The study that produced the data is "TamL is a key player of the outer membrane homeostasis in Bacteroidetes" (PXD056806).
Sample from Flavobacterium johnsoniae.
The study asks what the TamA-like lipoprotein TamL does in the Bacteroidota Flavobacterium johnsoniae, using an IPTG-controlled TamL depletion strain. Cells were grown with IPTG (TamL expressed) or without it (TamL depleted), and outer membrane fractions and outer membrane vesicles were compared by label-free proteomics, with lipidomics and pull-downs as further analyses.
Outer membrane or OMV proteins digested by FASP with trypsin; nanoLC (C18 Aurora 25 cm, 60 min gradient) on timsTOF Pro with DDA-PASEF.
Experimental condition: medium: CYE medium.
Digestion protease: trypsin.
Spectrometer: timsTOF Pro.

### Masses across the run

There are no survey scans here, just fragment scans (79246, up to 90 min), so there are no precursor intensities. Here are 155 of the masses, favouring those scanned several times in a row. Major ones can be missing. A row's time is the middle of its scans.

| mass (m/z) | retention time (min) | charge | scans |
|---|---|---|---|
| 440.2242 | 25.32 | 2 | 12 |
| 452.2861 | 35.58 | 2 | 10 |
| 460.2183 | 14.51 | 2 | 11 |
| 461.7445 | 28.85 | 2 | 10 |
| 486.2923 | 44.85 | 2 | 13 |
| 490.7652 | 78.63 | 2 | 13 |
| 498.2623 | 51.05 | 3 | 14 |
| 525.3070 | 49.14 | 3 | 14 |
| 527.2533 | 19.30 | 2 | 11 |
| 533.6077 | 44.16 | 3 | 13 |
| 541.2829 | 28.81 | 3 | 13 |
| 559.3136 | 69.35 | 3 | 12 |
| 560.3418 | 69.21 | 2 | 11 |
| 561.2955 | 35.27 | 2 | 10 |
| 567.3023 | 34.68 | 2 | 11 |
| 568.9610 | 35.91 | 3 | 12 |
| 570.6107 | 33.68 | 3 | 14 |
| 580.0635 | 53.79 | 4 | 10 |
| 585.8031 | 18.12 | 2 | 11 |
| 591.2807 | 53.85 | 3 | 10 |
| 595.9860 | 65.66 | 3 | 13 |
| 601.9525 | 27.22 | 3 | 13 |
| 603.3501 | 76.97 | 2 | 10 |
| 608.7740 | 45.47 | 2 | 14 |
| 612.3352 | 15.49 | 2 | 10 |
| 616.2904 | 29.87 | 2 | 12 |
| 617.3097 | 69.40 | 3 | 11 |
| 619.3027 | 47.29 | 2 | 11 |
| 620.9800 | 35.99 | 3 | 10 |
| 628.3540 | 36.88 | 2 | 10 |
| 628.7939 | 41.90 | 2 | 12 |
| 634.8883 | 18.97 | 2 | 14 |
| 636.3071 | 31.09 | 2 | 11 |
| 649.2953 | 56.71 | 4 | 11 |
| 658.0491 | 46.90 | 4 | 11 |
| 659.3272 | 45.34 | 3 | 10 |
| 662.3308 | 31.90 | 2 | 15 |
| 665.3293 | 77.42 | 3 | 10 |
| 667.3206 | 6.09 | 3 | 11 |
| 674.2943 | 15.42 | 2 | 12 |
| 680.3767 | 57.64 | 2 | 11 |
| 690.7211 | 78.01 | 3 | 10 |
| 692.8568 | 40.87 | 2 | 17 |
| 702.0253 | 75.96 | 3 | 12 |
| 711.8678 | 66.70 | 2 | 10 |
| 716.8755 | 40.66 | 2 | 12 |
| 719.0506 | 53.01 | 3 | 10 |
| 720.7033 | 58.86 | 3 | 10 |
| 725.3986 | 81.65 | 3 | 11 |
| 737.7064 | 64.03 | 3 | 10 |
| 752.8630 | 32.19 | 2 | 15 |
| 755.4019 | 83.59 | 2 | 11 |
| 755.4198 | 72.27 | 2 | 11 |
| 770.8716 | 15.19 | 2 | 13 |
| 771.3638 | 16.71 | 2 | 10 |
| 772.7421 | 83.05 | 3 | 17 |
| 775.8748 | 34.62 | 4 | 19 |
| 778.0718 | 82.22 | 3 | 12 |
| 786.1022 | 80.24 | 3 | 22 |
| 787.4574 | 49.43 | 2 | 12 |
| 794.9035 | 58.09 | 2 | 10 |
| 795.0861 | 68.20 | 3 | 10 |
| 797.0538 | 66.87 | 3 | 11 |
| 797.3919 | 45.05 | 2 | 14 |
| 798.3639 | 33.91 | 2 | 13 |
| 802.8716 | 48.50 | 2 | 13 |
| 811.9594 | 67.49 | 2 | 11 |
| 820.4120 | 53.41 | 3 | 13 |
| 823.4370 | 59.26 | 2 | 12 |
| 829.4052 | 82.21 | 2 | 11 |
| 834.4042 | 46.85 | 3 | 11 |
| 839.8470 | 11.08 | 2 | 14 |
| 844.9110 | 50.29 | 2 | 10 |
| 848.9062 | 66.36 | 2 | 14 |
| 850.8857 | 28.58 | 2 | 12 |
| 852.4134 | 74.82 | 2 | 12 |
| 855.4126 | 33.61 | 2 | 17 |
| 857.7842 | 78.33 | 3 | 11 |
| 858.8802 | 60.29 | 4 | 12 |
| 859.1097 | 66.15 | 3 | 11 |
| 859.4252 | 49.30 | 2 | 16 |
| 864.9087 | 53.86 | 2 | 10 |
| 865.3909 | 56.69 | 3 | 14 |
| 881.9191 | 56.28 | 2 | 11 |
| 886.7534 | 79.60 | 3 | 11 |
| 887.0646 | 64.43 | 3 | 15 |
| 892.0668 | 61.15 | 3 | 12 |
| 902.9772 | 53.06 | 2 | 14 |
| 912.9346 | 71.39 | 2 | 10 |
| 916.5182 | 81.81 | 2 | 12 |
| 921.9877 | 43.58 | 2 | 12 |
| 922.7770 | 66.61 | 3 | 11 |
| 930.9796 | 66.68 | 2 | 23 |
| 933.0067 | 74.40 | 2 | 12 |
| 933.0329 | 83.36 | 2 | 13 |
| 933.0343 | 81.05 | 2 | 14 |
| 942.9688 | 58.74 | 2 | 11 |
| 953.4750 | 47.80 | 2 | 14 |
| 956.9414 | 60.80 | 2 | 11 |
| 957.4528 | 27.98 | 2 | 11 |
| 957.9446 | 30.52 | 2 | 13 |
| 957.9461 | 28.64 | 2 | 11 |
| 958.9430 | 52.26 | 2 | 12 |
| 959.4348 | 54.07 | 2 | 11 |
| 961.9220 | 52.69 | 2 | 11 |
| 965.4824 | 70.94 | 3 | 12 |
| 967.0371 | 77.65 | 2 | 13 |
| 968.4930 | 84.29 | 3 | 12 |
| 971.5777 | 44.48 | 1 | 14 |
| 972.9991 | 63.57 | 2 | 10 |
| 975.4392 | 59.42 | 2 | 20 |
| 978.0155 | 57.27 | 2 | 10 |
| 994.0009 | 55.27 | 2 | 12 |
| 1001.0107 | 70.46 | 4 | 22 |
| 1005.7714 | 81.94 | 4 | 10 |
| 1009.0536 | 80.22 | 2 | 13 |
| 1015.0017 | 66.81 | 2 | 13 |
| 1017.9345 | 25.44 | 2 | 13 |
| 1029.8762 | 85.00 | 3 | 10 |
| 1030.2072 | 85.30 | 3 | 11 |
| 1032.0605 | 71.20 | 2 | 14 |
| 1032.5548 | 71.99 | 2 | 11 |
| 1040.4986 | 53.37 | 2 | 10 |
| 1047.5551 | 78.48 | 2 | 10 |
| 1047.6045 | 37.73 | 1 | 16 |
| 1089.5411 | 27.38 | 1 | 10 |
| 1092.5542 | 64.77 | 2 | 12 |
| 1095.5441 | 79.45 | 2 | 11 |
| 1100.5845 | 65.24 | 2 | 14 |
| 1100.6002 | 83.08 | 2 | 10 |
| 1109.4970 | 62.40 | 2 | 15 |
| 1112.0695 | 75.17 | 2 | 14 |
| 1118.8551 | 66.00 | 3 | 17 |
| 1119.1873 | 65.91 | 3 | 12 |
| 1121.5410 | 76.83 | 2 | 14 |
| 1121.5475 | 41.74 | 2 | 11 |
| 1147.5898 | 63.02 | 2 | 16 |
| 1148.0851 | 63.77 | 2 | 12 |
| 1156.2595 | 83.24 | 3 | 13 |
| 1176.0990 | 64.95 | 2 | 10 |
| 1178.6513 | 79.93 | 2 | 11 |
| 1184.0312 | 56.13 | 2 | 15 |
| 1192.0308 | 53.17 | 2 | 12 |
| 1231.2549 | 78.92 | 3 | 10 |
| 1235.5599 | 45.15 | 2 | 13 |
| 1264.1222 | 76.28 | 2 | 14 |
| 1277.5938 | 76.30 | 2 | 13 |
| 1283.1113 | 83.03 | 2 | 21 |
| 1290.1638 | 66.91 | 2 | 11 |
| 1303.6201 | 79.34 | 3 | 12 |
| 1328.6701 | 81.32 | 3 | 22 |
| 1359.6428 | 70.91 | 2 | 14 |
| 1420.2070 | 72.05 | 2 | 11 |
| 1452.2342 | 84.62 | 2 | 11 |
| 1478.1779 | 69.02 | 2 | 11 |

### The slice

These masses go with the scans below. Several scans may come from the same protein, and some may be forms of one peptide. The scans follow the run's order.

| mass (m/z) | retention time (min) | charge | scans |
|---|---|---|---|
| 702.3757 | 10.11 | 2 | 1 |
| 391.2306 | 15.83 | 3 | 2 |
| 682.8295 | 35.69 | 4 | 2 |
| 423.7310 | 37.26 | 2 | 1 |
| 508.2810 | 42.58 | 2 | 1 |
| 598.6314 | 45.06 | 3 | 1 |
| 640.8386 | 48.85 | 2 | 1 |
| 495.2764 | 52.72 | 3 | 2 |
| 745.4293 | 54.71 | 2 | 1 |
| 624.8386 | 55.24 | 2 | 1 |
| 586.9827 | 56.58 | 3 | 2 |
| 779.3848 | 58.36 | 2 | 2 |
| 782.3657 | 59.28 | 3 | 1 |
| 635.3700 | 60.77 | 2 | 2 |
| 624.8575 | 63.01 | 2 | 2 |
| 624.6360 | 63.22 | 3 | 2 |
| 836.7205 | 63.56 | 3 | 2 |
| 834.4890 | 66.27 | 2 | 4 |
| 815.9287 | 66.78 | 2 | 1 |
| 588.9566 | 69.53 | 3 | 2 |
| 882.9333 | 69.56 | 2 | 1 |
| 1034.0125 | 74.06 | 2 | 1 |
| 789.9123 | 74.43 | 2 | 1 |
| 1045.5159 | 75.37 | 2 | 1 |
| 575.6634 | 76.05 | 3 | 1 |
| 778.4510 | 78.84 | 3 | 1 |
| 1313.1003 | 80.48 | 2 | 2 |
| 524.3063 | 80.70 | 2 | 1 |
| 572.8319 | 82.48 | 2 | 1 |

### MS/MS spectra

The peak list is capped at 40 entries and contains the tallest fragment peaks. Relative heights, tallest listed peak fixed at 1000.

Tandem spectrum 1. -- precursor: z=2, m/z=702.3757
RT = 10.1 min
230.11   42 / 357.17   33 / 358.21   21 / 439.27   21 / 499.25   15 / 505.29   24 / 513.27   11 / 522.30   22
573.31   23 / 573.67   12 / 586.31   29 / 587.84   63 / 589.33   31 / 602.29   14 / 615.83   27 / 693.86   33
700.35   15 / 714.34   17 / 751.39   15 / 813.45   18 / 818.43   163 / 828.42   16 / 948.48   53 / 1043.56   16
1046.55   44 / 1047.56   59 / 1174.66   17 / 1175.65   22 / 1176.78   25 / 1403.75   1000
Annotation:
818.43	y7+
1046.55	y9+ +VE
1174.66	y10+ +K
230.11	b2+ +TQ
358.21	b3+ +K
586.31	b5+ +VE
700.35	b6+ +N
813.45	b7+ +I
573.31	y5-H2O+
439.27	b4-H2O+
513.27	b9-NH3++
693.86	precursor-NH3++
1403.75	precursor+
1175.65	y10+ 13C
Peptide call: TQKVENITQQSK, 0.90
Protein: Regulatory protein, luxR family (SAMN05444388_10449, A0A1M5M6G2)

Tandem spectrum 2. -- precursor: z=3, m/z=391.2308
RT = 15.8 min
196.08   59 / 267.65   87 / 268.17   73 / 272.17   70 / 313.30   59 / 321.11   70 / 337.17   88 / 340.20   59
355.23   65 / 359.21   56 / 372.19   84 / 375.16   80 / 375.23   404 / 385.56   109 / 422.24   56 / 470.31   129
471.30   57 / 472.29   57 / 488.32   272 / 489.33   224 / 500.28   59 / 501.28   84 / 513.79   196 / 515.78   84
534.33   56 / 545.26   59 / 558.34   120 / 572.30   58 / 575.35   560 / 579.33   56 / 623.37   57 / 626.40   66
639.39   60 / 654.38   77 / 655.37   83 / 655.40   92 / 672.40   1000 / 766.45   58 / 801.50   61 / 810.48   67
Annotation:
375.23	y3+ +SLR
488.32	y4+ +L
575.35	y5+ +S
672.40	y6+ +P
372.19	b3+ +KQD
500.28	b4+ +K
470.31	y4-H2O+
655.37	y6-NH3+
513.79	y9-NH3++
579.33	b5-H2O+
472.29	a4+
385.56	precursor-NH3+++
Peptide call: KQDKPSLSLR, 0.99
Protein: TonB-dependent siderophore receptor (Fjoh_3320, A5FEN2)

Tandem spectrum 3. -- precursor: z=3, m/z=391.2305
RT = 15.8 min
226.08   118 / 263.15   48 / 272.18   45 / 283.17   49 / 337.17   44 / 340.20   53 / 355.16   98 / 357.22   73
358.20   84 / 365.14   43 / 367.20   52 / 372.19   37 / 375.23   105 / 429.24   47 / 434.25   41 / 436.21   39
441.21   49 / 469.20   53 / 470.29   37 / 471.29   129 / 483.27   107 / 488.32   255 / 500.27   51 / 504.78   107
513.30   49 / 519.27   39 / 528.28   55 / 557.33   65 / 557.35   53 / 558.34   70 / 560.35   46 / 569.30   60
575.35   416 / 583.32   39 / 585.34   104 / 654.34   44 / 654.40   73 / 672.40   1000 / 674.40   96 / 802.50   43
The same precursor as scan 2 and at about the same time. Recurring here: scan 2's b3+, b4+, y3+, y4+, y5+ and y6+.
Annotation:
375.23	y3+ +SLR
488.32	y4+ +L
575.35	y5+ +S
672.40	y6+ +P
372.19	b3+ +KQD
500.27	b4+ +K
357.22	y3-H2O+
358.20	y3-NH3+
471.29	y4-NH3+
557.35	y5-H2O+
654.40	y6-H2O+
513.30	y9-H2O++
355.16	b3-NH3+
Peptide call: KQDKPSLSLR, 0.99
Protein: TonB-dependent siderophore receptor (Fjoh_3320, A5FEN2)

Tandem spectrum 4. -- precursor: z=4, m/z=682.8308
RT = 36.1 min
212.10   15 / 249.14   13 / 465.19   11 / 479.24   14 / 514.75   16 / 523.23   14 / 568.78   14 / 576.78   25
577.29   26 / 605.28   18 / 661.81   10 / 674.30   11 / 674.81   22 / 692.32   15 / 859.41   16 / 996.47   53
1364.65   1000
Annotation: -
Peptide call: no confident match

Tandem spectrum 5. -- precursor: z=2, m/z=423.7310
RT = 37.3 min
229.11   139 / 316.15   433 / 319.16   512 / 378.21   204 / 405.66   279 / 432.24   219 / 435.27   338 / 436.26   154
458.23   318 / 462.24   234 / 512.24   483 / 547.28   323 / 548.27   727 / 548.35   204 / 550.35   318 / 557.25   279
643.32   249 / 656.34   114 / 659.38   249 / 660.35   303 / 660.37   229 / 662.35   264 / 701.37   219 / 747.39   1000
Annotation:
319.16	y3+ +DGK
432.24	y4+ +L
547.28	y5+ +D
660.35	y6+ +L
747.39	y7+ +S
643.32	b6+
316.15	int. SLD
Peptide call: VSLDLDGK, 0.99
Protein: TonB-dependent siderophore receptor (Fjoh_3320, A5FEN2)

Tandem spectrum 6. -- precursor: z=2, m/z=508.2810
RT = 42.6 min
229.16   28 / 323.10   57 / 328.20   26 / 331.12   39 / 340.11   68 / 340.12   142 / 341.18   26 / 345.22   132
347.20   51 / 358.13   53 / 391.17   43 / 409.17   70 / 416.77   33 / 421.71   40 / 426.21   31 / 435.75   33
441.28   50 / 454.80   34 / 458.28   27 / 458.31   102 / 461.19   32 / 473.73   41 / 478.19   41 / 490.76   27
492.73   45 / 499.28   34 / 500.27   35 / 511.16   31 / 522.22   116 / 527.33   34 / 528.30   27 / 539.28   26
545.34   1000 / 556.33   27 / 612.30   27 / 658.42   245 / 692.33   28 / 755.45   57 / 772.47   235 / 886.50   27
Annotation:
345.22	y3+ +GLR
458.31	y4+ +L
545.34	y5+ +S
658.42	y6+ +I
358.13	b3+ +ENN
328.20	y3-NH3+
441.28	y4-NH3+
527.33	y5-H2O+
755.45	y7-NH3+
340.12	b3-H2O+
499.28	precursor-H2O++
Peptide call: ENNISLGLR, 0.98
Protein: Outer membrane protein beta-barrel domain-containing protein (Fjoh_1789, A5FIZ8)

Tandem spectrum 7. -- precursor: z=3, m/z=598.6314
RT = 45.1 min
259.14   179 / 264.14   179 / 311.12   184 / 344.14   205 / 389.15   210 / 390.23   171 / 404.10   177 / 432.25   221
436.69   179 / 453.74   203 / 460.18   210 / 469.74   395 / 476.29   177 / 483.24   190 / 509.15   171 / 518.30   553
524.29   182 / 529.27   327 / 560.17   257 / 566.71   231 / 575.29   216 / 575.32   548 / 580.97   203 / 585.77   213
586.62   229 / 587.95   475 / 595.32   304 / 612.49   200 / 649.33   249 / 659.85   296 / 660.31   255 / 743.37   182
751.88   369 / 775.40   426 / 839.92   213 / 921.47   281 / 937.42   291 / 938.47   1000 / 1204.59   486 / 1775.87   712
Annotation:
390.23	y4+
518.30	y5+ +Q
529.27	y10++
1204.59	y11+ +F
751.88	y14++ +NAL
743.37	y14-NH3++
389.15	b3-NH3+
460.18	b4-NH3+
264.14	a2+
Peptide call: QYNALFHSDTVQSVGK, 0.90
Protein: cysteine desulfurase (Fjoh_2511, A5FGX3)

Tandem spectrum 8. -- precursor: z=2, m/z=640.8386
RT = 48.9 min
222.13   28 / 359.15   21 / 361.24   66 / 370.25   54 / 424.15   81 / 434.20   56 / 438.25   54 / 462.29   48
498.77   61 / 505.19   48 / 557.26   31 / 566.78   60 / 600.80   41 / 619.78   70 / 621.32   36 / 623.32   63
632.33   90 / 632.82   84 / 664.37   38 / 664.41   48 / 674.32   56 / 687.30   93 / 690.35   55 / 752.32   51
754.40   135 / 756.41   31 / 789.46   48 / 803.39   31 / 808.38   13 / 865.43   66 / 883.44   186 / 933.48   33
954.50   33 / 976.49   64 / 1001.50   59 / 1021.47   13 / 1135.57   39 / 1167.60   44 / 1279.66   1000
Annotation:
361.24	y3+ +TLK
462.29	y4+ +T
754.40	y6+ +YE
883.44	y7+ +E
498.77	y8++ +L
1167.60	y10+ +GN
690.35	b6+
1021.47	b9+ +ETT
865.43	y7-H2O+
632.33	precursor-NH3++
Peptide call: LGNLEYETTLK, 0.99
Protein: Outer membrane receptor for ferrienterochelin and colicins (SAMN05444388_101491, A0A1M5GNE7)

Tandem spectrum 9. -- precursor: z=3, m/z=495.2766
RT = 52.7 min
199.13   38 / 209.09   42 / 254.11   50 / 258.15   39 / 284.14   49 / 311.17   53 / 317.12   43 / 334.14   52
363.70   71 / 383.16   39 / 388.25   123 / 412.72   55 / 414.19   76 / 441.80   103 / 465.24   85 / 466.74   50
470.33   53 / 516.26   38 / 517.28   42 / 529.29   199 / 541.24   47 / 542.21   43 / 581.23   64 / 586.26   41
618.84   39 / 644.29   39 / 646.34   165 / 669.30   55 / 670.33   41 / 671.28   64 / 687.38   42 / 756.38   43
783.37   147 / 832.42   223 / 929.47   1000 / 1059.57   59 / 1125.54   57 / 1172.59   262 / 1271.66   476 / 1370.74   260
Annotation:
388.25	y4+
646.34	y6+ +EE
832.42	y7+ +W
929.47	y8+ +P
465.24	y8++
529.29	y9++ +K
1172.59	y10+ +D
1271.66	y11+ +V
1370.74	y12+ +V
284.14	int. PW
Peptide call: LVVDKPWEEGALK, 0.99
Protein: Phospholipid/glycerol acyltransferase (Fjoh_0833, A5FLQ1)

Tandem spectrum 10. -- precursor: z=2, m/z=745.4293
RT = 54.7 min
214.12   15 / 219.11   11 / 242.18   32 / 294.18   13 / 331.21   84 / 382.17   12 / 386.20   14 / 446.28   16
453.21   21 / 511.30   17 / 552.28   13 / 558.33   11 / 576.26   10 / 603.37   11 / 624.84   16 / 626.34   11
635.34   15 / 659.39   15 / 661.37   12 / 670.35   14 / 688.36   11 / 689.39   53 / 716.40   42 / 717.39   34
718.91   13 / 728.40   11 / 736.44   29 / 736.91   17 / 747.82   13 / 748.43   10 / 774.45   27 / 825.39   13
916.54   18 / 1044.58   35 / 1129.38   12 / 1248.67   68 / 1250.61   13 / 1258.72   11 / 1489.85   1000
Annotation:
331.21	y3+ +VGR
659.39	y7+
716.40	y8+ +G
916.54	y10+ +SI
1044.58	y12+ +GA
1248.67	y14+ +GF
624.84	y14++
446.28	b4+
661.37	b7+ +GAS
774.45	b8+ +I
1258.72	b14+
736.44	precursor-H2O++
736.91	precursor-NH3++
1489.85	precursor+
Peptide call: LKGFGASIGGTGLVGR, 0.99
Protein: TonB-dependent siderophore receptor (Fjoh_3320, A5FEN2)

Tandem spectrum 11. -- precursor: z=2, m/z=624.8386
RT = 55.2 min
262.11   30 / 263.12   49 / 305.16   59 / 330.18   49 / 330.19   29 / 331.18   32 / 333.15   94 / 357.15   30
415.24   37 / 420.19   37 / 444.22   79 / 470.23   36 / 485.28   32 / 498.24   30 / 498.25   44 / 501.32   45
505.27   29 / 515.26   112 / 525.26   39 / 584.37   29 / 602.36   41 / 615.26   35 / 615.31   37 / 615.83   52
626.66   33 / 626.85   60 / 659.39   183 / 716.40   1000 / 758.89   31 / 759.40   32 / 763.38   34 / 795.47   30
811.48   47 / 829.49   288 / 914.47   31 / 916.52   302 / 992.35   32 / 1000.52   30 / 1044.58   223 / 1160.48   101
Compared with scan 10, this peptide measures about 241.18 Da lighter. Shared peaks include scan 10's y7+, y8+, y10+ and y12+. Moved by the same mass: scan 10's b7+ to 420.19 (b5+ here).
Annotation:
501.32	y5+
602.36	y6+ +T
659.39	y7+ +G
716.40	y8+ +G
829.49	y9+ +I
415.24	y9++
916.52	y10+ +S
1044.58	y12+ +GA
333.15	b4+
420.19	b5+ +S
811.48	y9-H2O+
485.28	y11-H2O++
515.26	b6-H2O+
305.16	a4+
615.83	precursor-H2O++
Peptide call: GFGASIGGTGLVGR, 0.99
Protein: TonB-dependent siderophore receptor (Fjoh_3320, A5FEN2)

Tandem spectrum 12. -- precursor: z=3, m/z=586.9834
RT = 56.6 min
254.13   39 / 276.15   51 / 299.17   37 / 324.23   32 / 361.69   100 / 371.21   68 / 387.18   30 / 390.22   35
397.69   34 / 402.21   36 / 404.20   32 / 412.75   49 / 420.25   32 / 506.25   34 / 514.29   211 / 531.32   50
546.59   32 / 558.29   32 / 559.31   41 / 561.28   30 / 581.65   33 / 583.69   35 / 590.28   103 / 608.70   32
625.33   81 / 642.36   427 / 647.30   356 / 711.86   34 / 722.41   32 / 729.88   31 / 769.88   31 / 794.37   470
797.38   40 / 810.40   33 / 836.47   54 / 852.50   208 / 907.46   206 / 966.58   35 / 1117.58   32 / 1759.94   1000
Annotation:
590.28	y5+
647.30	y6+ +G
794.37	y7+ +F
397.69	y7++
907.46	y8+ +I
1117.58	y10+ +PL
514.29	b5+
642.36	b6+ +Q
852.50	b8+ +PL
387.18	y3-NH3+
625.33	b6-NH3+
361.69	b7-NH3++
299.17	int. GLQ
324.23	int. PLI
Peptide call: KNTGLQPLIFGGEQEK, 0.90
Protein: cysteine desulfurase (Fjoh_2511, A5FGX3)

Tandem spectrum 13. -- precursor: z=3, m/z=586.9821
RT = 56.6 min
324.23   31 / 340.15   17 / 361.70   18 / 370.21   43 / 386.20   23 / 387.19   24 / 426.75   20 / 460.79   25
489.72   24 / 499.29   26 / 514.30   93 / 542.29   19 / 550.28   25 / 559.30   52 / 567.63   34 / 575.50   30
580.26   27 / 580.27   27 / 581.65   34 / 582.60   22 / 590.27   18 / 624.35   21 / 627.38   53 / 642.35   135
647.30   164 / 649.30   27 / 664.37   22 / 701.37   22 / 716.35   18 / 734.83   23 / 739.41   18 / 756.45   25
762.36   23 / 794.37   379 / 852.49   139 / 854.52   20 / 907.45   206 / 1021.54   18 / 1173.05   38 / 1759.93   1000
The same precursor as scan 12 and at about the same time. Recurring here: scan 12's b5+, b6+, b8+, y5+, y6+, y7+ and y8+.
Annotation:
590.27	y5+
647.30	y6+ +G
794.37	y7+ +F
907.45	y8+ +I
559.30	y10++ +PL
514.30	b5+
642.35	b6+ +Q
739.41	b7+ +P
370.21	b7++
852.49	b8+ +L
426.75	b8++
386.20	y3-H2O+
387.19	y3-NH3+
624.35	b6-H2O+
361.70	b7-NH3++
324.23	int. PLI
Peptide call: KNTGLQPLIFGGEQEK, 0.90
Protein: cysteine desulfurase (Fjoh_2511, A5FGX3)

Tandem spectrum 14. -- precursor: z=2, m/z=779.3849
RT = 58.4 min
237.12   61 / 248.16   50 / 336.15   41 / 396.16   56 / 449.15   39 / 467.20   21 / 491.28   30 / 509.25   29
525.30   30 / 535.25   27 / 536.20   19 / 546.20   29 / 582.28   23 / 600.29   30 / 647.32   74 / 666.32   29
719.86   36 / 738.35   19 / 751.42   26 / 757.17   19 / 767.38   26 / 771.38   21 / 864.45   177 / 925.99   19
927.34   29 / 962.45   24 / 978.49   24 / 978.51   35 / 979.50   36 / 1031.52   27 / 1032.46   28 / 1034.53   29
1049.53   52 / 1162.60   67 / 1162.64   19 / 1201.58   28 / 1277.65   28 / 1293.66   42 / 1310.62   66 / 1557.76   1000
Annotation:
248.16	y2+ +TK
491.28	y4+ +KD
767.38	y6+ +FE
864.45	y7+ +P
978.49	y8+ +N
1049.53	y9+ +A
1162.60	y10+ +L
1293.66	y11+ +M
647.32	y11++
396.16	b3+ +TYM
509.25	b4+ +L
1310.62	b11+
1031.52	y9-H2O+
719.86	y12-H2O++
237.12	a2+
1557.76	precursor+
Peptide call: TYMLANPFEKDTK, 0.99
Protein: Phospholipid/glycerol acyltransferase (Fjoh_0833, A5FLQ1)

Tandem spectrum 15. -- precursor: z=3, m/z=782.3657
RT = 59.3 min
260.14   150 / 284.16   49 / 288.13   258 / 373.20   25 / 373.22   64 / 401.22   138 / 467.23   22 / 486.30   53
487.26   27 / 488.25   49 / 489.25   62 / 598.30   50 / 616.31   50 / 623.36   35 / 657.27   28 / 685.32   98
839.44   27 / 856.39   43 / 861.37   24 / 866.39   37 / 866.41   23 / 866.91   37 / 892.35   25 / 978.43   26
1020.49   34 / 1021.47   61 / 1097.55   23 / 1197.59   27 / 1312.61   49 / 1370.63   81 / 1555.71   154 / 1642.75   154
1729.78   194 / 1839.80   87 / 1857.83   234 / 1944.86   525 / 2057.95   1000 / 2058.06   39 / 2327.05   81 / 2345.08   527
Annotation:
373.22	y3+ +TPR
486.30	y4+ +I
623.36	y5+ +H
839.44	y7+ +DT
1197.59	y10+ +TQE
1312.61	y11+ +D
685.32	y12++ +G
1555.71	y13+ +W
1642.75	y14+ +S
1729.78	y15+ +S
1857.83	y16+ +Q
1944.86	y17+ +S
2057.95	y18+ +L
288.13	b2+ +TW
401.22	b3+ +L
488.25	b4+ +S
616.31	b5+ +Q
856.39	y15-H2O++
598.30	b5-H2O+
260.14	a2+
2345.08	precursor+
467.23	int. DTHI
Peptide call: TWLSQSSWGDTQEDTHITPR, 0.99
Protein: TonB-dependent siderophore receptor (Fjoh_3320, A5FEN2)

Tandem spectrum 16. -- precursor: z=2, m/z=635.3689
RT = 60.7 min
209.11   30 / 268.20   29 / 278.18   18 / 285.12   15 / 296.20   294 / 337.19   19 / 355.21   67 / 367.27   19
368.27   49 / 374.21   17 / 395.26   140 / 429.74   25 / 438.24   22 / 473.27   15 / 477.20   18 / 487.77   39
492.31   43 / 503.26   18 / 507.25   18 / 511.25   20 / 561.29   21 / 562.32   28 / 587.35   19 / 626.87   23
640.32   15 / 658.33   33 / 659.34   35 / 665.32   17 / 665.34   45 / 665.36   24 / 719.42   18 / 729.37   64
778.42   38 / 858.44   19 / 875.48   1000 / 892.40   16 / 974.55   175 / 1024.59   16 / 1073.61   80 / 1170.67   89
Annotation:
355.21	y3+ +HAK
665.34	y5+ +YF
778.42	y6+ +I
875.48	y7+ +P
438.24	y7++
974.55	y8+ +V
487.77	y8++
1073.61	y9+ +V
1170.67	y10+ +P
296.20	b3+ +VPV
395.26	b4+ +V
492.31	b5+ +P
562.32	b10++
858.44	y7-NH3+
278.18	b3-H2O+
268.20	a3+
367.27	a4+
374.21	int. PIY
658.33	int. PIYFH
729.37	int. PIYFHA
Peptide call: VPVVPIYFHAK, 0.99
Protein: Phospholipid/glycerol acyltransferase (Fjoh_0833, A5FLQ1)

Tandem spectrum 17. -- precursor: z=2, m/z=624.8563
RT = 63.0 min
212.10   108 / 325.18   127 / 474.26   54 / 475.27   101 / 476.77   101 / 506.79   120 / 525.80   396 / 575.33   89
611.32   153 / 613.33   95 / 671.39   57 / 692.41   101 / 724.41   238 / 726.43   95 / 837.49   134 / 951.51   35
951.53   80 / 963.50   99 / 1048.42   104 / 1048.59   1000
Annotation:
611.32	y5+
724.41	y6+ +L
837.49	y7+ +I
951.53	y8+ +N
1048.59	y9+ +P
212.10	int. PN
325.18	int. IPN
575.33	int. PNILH
Peptide call: SIPNILHEIGR, 0.99
Protein: Phospholipid/glycerol acyltransferase (Fjoh_0833, A5FLQ1)

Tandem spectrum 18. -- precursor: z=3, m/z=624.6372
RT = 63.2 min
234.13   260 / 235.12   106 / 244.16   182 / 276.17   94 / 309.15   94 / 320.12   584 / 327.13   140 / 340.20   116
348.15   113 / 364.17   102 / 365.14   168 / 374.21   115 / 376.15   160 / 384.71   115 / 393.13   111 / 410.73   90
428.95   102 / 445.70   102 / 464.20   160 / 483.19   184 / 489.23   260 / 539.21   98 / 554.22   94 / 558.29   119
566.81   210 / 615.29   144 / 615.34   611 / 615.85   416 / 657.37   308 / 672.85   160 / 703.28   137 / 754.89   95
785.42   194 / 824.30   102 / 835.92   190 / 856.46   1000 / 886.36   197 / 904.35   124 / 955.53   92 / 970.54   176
Annotation:
244.16	y2+ +PK
657.37	y5+ +YIH
785.42	y6+ +Q
856.46	y7+ +A
566.81	y9++ +YI
615.34	y10++ +P
672.85	y11++ +D
835.92	y13++ +YY
365.14	b3+ +SNY
558.29	y9-NH3++
235.12	int. HP
374.21	int. PYI
376.15	int. YDP
489.23	int. DPYI
Peptide call: SNYYDPYIAQYIHPK, 0.99
Protein: Phospholipid/glycerol acyltransferase (Fjoh_0833, A5FLQ1)

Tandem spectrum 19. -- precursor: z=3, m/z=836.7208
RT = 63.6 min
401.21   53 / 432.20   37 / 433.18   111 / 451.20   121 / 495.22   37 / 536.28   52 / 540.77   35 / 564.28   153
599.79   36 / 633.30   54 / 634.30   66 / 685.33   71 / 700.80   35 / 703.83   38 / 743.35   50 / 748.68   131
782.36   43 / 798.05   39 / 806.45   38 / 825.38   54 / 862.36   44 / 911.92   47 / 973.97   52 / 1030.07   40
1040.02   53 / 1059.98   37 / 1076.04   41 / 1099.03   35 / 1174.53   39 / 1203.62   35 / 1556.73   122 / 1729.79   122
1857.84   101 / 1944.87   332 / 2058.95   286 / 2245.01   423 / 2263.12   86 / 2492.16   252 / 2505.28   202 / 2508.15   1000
Compared with scan 15, this peptide measures about 163.07 Da heavier. Shared peaks include that scan's y12++, y15+, y16+ and y17+. Moved by the same mass: that scan's b2+ to 451.20 (b3+ here), b3+ to 564.28 (b4+ here).
Annotation:
685.33	y12++
1729.79	y15+ +SSW
1857.84	y16+ +Q
1944.87	y17+ +S
782.36	y20+++ +TWL
451.20	b3+ +YTW
564.28	b4+ +L
433.18	b3-H2O+
633.30	b5-H2O+
1059.98	b18-NH3++
2508.15	precursor+
Peptide call: YTWLSQSSWGDTQEDTHITPR, 0.65 or YTWISQSSWGETQEDSHITPR, 0.25
More than one sequence is compatible with the scan.
Protein: TonB-dependent siderophore receptor (Fjoh_3320, A5FEN2), if the peptide is right

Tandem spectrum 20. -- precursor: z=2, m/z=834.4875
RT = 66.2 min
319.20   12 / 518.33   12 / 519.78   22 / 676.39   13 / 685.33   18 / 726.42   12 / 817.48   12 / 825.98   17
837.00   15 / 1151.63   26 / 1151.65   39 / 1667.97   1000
Annotation:
319.20	y3+ +TAK
519.78	b10++
1151.65	b11+ +I
825.98	precursor-NH3++
1667.97	precursor+
Peptide call: SVGIRPLEDAIVVTAK, 0.60
Protein: TonB-dependent siderophore receptor (Fjoh_3320, A5FEN2), if the peptide is right

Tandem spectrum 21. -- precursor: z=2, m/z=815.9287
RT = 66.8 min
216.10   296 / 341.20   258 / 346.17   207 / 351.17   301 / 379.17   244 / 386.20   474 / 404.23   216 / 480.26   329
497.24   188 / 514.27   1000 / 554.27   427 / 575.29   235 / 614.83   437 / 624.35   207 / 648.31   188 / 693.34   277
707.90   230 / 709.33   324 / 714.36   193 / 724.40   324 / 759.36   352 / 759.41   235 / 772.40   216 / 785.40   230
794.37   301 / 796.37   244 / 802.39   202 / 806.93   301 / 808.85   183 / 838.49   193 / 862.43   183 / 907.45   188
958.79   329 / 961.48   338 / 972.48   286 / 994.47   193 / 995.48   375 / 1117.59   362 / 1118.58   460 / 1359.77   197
Against scan 13, the neutral mass is about 128.08 Da lighter. Shared peaks include that scan's y7+ and y8+. Shifted by that mass: that scan's b6+ to 514.27 (b5+ here), b8+ to 724.40 (b7+ here).
Annotation:
794.37	y7+
907.45	y8+ +I
1117.59	y10+ +PL
216.10	b2+ +NT
386.20	b4+ +GL
514.27	b5+ +Q
724.40	b7+ +PL
614.83	y11-NH3++
497.24	b5-NH3+
806.93	precursor-H2O++
Peptide call: NTGLQPLIFGGEQEK, 0.90
Protein: cysteine desulfurase (Fjoh_2511, A5FGX3)

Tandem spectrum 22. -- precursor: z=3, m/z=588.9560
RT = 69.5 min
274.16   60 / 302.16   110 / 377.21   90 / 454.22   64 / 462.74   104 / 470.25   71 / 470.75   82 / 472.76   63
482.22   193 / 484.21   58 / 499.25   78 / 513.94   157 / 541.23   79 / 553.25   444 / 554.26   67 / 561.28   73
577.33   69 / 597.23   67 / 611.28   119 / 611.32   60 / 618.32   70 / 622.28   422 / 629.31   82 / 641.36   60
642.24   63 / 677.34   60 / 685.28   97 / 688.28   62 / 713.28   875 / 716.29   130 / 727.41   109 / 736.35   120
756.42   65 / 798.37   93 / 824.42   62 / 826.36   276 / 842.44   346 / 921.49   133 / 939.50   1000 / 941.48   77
Annotation:
641.36	y5+
842.44	y7+ +SN
939.50	y8+ +P
470.25	y8++
482.22	b4+
553.25	b5+ +A
713.28	b6+ +C(+57.02)
826.36	b7+ +I
824.42	y7-H2O+
454.22	a4+
685.28	a6+
798.37	a7+
470.75	y8++ 13C
Peptide call: HIC(+57.02)AAC(+57.02)IPSNISFFK, 0.99
Protein: Sulphur transport domain-containing protein (SAMN05444388_102453, A0A1M5JBU0)

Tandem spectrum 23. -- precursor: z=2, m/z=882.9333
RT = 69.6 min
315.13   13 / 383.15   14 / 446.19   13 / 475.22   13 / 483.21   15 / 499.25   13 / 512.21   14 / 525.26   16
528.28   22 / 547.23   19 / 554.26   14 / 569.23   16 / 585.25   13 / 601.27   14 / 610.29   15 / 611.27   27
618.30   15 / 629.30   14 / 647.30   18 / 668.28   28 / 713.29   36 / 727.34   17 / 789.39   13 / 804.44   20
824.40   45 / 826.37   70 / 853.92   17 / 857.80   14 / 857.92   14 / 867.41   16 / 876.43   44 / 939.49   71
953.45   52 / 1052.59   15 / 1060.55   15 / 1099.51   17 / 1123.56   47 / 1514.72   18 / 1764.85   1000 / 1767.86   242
Same neutral mass as scan 22, in a different charge state and at about the same time. Recurring here: that scan's b6+, b7+ and y8+.
Annotation:
528.28	y4+
939.49	y8+
1052.59	y9+ +I
1514.72	y13+
713.29	b6+
826.37	b7+ +I
610.29	b11-H2O++
727.34	b13-H2O++
1764.85	precursor+
Peptide call: HIC(+57.02)AAC(+57.02)IPSNISFFK, 0.90
Protein: Sulphur transport domain-containing protein (SAMN05444388_102453, A0A1M5JBU0)

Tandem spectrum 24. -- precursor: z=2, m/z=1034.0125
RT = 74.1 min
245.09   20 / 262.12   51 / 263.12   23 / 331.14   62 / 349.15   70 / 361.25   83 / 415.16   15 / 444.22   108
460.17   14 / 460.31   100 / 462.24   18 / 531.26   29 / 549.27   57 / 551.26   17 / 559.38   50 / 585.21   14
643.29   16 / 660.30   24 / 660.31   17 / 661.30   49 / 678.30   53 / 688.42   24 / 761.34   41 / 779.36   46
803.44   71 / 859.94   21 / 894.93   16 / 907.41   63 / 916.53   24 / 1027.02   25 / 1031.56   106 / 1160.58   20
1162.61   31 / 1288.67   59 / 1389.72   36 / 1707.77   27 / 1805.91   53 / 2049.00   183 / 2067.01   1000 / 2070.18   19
Annotation:
361.25	y3+ +ITK
460.31	y4+ +V
559.38	y5+ +V
688.42	y6+ +E
803.44	y7+ +D
916.53	y8+ +L
1031.56	y9+ +D
1288.67	y11+ +QE
1389.72	y12+ +T
859.94	y15++ +LSE
1805.91	y16+ +S
262.12	b2+ +NF
349.15	b3+ +S
462.24	b4+ +L
549.27	b5+ +S
678.30	b6+ +E
779.36	b7+ +T
907.41	b8+ +Q
894.93	y16-NH3++
245.09	b2-NH3+
331.14	b3-H2O+
444.22	b4-H2O+
531.26	b5-H2O+
660.30	b6-H2O+
761.34	b7-H2O+
2067.01	precursor+
Peptide call: NFSLSETQEDLDEVVITK, 0.99
Protein: TonB-dependent siderophore receptor (Fjoh_3320, A5FEN2)

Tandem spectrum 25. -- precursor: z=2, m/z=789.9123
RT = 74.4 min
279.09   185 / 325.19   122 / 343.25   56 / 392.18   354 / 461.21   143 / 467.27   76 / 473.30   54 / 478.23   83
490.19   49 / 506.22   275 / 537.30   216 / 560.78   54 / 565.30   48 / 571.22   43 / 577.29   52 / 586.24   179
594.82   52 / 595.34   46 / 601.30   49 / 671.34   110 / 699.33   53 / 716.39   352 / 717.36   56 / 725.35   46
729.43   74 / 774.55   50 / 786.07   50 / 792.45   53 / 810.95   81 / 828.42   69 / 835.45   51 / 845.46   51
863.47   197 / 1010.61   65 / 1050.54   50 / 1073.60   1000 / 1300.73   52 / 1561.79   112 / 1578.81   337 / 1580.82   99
Annotation:
473.30	y4+
716.39	y6+ +QD
863.47	y7+ +F
1073.60	y9+ +PL
537.30	y9++
1300.73	y11+ +LN
279.09	b2+ +YD
392.18	b3+ +L
506.22	b4+ +N
845.46	y7-H2O+
586.24	b5-NH3+
699.33	b6-NH3+
1578.81	precursor+
325.19	int. LNP
601.30	int. PLFQD
Peptide call: YDLNPLFQDNLVK, 0.99
Protein: Outer membrane protein beta-barrel domain-containing protein (Fjoh_1789, A5FIZ8)

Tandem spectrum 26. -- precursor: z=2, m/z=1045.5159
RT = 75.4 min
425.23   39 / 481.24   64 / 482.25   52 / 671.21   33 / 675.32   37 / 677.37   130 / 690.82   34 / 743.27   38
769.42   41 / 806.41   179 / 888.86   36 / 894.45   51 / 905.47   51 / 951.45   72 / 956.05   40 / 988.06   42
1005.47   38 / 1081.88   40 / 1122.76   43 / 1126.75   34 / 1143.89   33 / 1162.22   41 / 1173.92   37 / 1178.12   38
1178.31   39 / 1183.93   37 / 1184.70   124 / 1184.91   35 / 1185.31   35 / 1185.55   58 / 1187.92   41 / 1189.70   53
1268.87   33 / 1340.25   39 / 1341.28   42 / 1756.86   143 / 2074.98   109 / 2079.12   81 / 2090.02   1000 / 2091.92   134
Annotation:
481.24	y4+
951.45	y9+
1185.55	y11+ +YA
1756.86	y16+
677.37	b6+
806.41	b7+ +E
905.47	b8+ +V
1005.47	y10-NH3+
2090.02	precursor+
Peptide call: VFSPVFEVYAGGENIGNYK, 0.90
Protein: Outer membrane receptor for ferrienterochelin and colicins (SAMN05444388_101491, A0A1M5GNE7)

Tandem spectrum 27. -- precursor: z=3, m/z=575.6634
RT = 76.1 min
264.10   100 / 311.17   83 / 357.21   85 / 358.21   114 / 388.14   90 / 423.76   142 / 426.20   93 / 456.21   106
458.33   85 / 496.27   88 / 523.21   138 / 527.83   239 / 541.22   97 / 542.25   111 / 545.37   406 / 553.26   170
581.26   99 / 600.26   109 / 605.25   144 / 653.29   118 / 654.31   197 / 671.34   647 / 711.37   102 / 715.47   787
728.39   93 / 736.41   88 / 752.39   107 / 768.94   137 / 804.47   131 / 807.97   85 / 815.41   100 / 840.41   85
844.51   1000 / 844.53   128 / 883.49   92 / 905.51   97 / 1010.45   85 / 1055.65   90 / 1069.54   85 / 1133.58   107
Annotation:
458.33	y4+
545.37	y5+ +S
715.47	y7+ +GI
844.51	y8+ +E
527.83	y10++ +PL
671.34	b7+
768.94	y15-H2O++
654.31	b7-NH3+
357.21	int. GISV
Peptide call: VALSGNEPLEGISVVLK, 0.90
Protein: TonB-dependent siderophore receptor (Fjoh_3320, A5FEN2)

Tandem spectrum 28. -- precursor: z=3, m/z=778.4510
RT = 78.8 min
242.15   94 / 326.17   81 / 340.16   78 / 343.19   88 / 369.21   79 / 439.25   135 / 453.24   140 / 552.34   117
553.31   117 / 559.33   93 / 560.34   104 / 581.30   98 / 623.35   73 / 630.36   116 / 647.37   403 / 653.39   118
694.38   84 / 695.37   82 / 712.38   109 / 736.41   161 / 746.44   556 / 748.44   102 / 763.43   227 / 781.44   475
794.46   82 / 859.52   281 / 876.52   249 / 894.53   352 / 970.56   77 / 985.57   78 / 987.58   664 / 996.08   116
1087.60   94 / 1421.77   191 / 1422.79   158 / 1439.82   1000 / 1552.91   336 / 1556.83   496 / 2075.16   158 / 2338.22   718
Annotation:
560.34	y5+
647.37	y6+ +S
746.44	y7+ +V
859.52	y8+ +I
987.58	y9+ +Q
1439.82	y13+
1552.91	y14+ +I
996.08	y18++
242.15	b2+ +LQ
343.19	b3+ +T
781.44	b7+
894.53	b8+ +I
970.56	y9-NH3+
1422.79	y13-NH3+
2075.16	y19-NH3+
326.17	b3-NH3+
763.43	b7-H2O+
876.52	b8-H2O+
340.16	int. PQN
439.25	int. PVLE
453.24	int. IPQN
552.34	int. PVLEI
581.30	int. PQNIQ
Peptide call: LQTPVLEIPQNIQIVSAQTLK, 0.90
Protein: TonB-dependent siderophore receptor (Fjoh_3320, A5FEN2)

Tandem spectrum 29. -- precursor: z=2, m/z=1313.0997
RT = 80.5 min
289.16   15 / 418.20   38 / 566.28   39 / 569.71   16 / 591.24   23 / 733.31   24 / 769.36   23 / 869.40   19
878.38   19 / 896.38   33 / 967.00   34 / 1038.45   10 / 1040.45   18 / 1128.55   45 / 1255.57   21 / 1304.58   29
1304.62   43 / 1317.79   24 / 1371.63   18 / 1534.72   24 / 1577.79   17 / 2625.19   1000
Annotation:
289.16	y2+ +NR
418.20	y3+ +E
769.36	y6+ +GFF
733.31	b8+
896.38	b9+ +Y
1038.45	b11+ +AA
1371.63	b14+ +GYI
878.38	b9-H2O+
1304.58	precursor-NH3++
2625.19	precursor+
Peptide call: AGGIMSSEYAAGYIQDELGFFENR, 0.90
Protein: TonB-dependent siderophore receptor (Fjoh_3320, A5FEN2)

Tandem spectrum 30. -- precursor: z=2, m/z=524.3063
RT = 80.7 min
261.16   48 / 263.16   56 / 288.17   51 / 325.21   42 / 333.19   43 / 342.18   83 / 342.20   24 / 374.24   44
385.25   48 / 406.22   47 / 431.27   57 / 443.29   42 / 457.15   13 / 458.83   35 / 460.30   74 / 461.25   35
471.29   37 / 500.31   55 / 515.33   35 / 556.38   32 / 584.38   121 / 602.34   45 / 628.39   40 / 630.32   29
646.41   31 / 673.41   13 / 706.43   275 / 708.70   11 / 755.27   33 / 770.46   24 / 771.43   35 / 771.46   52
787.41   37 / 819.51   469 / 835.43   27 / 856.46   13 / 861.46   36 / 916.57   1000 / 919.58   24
Annotation:
333.19	y2+ +WK
706.43	y5+ +FLL
819.51	y6+ +L
916.57	y7+ +P
342.18	b3+ +MPL
602.34	b5+ +FL
374.24	int. LFL
584.38	int. PLFLL
770.46	int. PLFLLW
Peptide call: MPLFLLWK, 0.99
Protein: Phospholipid/glycerol acyltransferase (Fjoh_0833, A5FLQ1)

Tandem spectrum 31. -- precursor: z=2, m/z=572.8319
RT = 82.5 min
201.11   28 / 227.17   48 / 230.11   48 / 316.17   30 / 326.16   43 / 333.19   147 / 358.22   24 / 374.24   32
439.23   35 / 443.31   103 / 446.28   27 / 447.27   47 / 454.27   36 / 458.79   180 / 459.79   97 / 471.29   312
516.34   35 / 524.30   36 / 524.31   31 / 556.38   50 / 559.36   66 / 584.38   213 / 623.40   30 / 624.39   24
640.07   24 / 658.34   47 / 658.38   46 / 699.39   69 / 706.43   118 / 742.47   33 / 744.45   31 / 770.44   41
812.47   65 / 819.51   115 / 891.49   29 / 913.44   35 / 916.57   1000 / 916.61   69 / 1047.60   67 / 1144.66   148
Relative to scan 30, the neutral mass is about 97.05 Da heavier. Shared peaks include scan 30's y2+, y5+, y6+ and y7+. Moved by the same mass: scan 30's b3+ to 439.23 (b4+ here), b5+ to 699.39 (b6+ here).
Annotation:
333.19	y2+ +WK
446.28	y3+ +L
559.36	y4+ +L
706.43	y5+ +F
819.51	y6+ +L
916.57	y7+ +P
458.79	y7++
1047.60	y8+ +M
524.31	y8++
326.16	b3+ +PMP
439.23	b4+ +L
699.39	b6+ +FL
812.47	b7+ +L
316.17	y2-NH3+
201.11	a2+
1144.66	precursor+
227.17	int. LL
374.24	int. LFL
471.29	int. PLFL
584.38	int. PLFLL
Peptide call: PMPLFLLWK, 0.99
Protein: Phospholipid/glycerol acyltransferase (Fjoh_0833, A5FLQ1)

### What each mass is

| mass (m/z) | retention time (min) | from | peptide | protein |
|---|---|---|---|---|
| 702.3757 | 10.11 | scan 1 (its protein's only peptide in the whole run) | TQKVENITQQSK | Regulatory protein, luxR family (A0A1M5M6G2) (rests on one peptide) |
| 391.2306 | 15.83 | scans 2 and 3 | KQDKPSLSLR | TonB-dependent siderophore receptor (A5FEN2) |
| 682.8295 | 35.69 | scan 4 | unassigned | - |
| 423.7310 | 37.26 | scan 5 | VSLDLDGK | TonB-dependent siderophore receptor (A5FEN2) |
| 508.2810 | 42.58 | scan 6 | ENNISLGLR | Outer membrane protein beta-barrel domain-containing protein (A5FIZ8) |
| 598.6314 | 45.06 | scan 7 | QYNALFHSDTVQSVGK | cysteine desulfurase (A5FGX3) |
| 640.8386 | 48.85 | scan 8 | LGNLEYETTLK | Outer membrane receptor for ferrienterochelin and colicins (A0A1M5GNE7) |
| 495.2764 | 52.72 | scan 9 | LVVDKPWEEGALK | Phospholipid/glycerol acyltransferase (A5FLQ1) |
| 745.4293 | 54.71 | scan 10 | LKGFGASIGGTGLVGR | TonB-dependent siderophore receptor (A5FEN2) |
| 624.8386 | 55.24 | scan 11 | GFGASIGGTGLVGR | TonB-dependent siderophore receptor (A5FEN2) |
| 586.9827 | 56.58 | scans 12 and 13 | KNTGLQPLIFGGEQEK | cysteine desulfurase (A5FGX3) |
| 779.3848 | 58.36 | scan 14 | TYMLANPFEKDTK | Phospholipid/glycerol acyltransferase (A5FLQ1) |
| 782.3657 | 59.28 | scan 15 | TWLSQSSWGDTQEDTHITPR | TonB-dependent siderophore receptor (A5FEN2) |
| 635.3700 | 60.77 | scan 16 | VPVVPIYFHAK | Phospholipid/glycerol acyltransferase (A5FLQ1) |
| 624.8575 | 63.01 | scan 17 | SIPNILHEIGR | Phospholipid/glycerol acyltransferase (A5FLQ1) |
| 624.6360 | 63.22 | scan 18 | SNYYDPYIAQYIHPK | Phospholipid/glycerol acyltransferase (A5FLQ1) |
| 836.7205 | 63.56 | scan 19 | YTWLSQSSWGDTQEDTHITPR (uncertain) | TonB-dependent siderophore receptor (A5FEN2), if the peptide is right |
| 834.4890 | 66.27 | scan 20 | SVGIRPLEDAIVVTAK (uncertain) | TonB-dependent siderophore receptor (A5FEN2), if the peptide is right |
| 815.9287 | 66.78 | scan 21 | NTGLQPLIFGGEQEK | cysteine desulfurase (A5FGX3) |
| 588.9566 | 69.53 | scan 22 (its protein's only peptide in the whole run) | HIC(+57.02)AAC(+57.02)IPSNISFFK | Sulphur transport domain-containing protein (A0A1M5JBU0) (rests on one peptide) |
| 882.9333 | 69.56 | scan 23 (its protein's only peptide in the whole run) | HIC(+57.02)AAC(+57.02)IPSNISFFK | Sulphur transport domain-containing protein (A0A1M5JBU0) (rests on one peptide) |
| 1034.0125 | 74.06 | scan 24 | NFSLSETQEDLDEVVITK | TonB-dependent siderophore receptor (A5FEN2) |
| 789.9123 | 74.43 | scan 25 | YDLNPLFQDNLVK | Outer membrane protein beta-barrel domain-containing protein (A5FIZ8) |
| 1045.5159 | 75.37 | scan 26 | VFSPVFEVYAGGENIGNYK | Outer membrane receptor for ferrienterochelin and colicins (A0A1M5GNE7) |
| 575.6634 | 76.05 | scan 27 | VALSGNEPLEGISVVLK | TonB-dependent siderophore receptor (A5FEN2) |
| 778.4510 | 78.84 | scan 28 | LQTPVLEIPQNIQIVSAQTLK | TonB-dependent siderophore receptor (A5FEN2) |
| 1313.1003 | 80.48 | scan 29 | AGGIMSSEYAAGYIQDELGFFENR | TonB-dependent siderophore receptor (A5FEN2) |
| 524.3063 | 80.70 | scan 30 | MPLFLLWK | Phospholipid/glycerol acyltransferase (A5FLQ1) |
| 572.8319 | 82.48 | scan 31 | PMPLFLLWK | Phospholipid/glycerol acyltransferase (A5FLQ1) |

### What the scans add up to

- Scans 2, 3, 5, 10, 11, 15, 24, 27, 28 and 29: 9 peptides of TonB-dependent siderophore receptor (Fjoh_3320, A5FEN2). These scans cover residues 33-49, 100-117, 121-151, 263-270, 512-535, 545-564 and 718-733 of its 807 residues. Scans 19 and 20 may belong here too.
- Scans 6 and 25: 2 peptides of Outer membrane protein beta-barrel domain-containing protein (Fjoh_1789, A5FIZ8). These scans cover residues 317-338 of its 342 residues.
- Scans 7, 12, 13 and 21: 3 peptides of cysteine desulfurase (Fjoh_2511, A5FGX3). These scans cover residues 183-198 and 231-246 of its 389 residues.
- Scans 8 and 26: 2 peptides of Outer membrane receptor for ferrienterochelin and colicins (SAMN05444388_101491, A0A1M5GNE7). These scans cover residues 553-563 and 611-629 of its 668 residues.
- Scans 9, 14, 16, 17, 18, 30 and 31: 7 peptides of Phospholipid/glycerol acyltransferase (Fjoh_0833, A5FLQ1). These scans cover residues 174-186, 193-203, 265-277, 331-341, 436-444 and 483-497 of its 600 residues.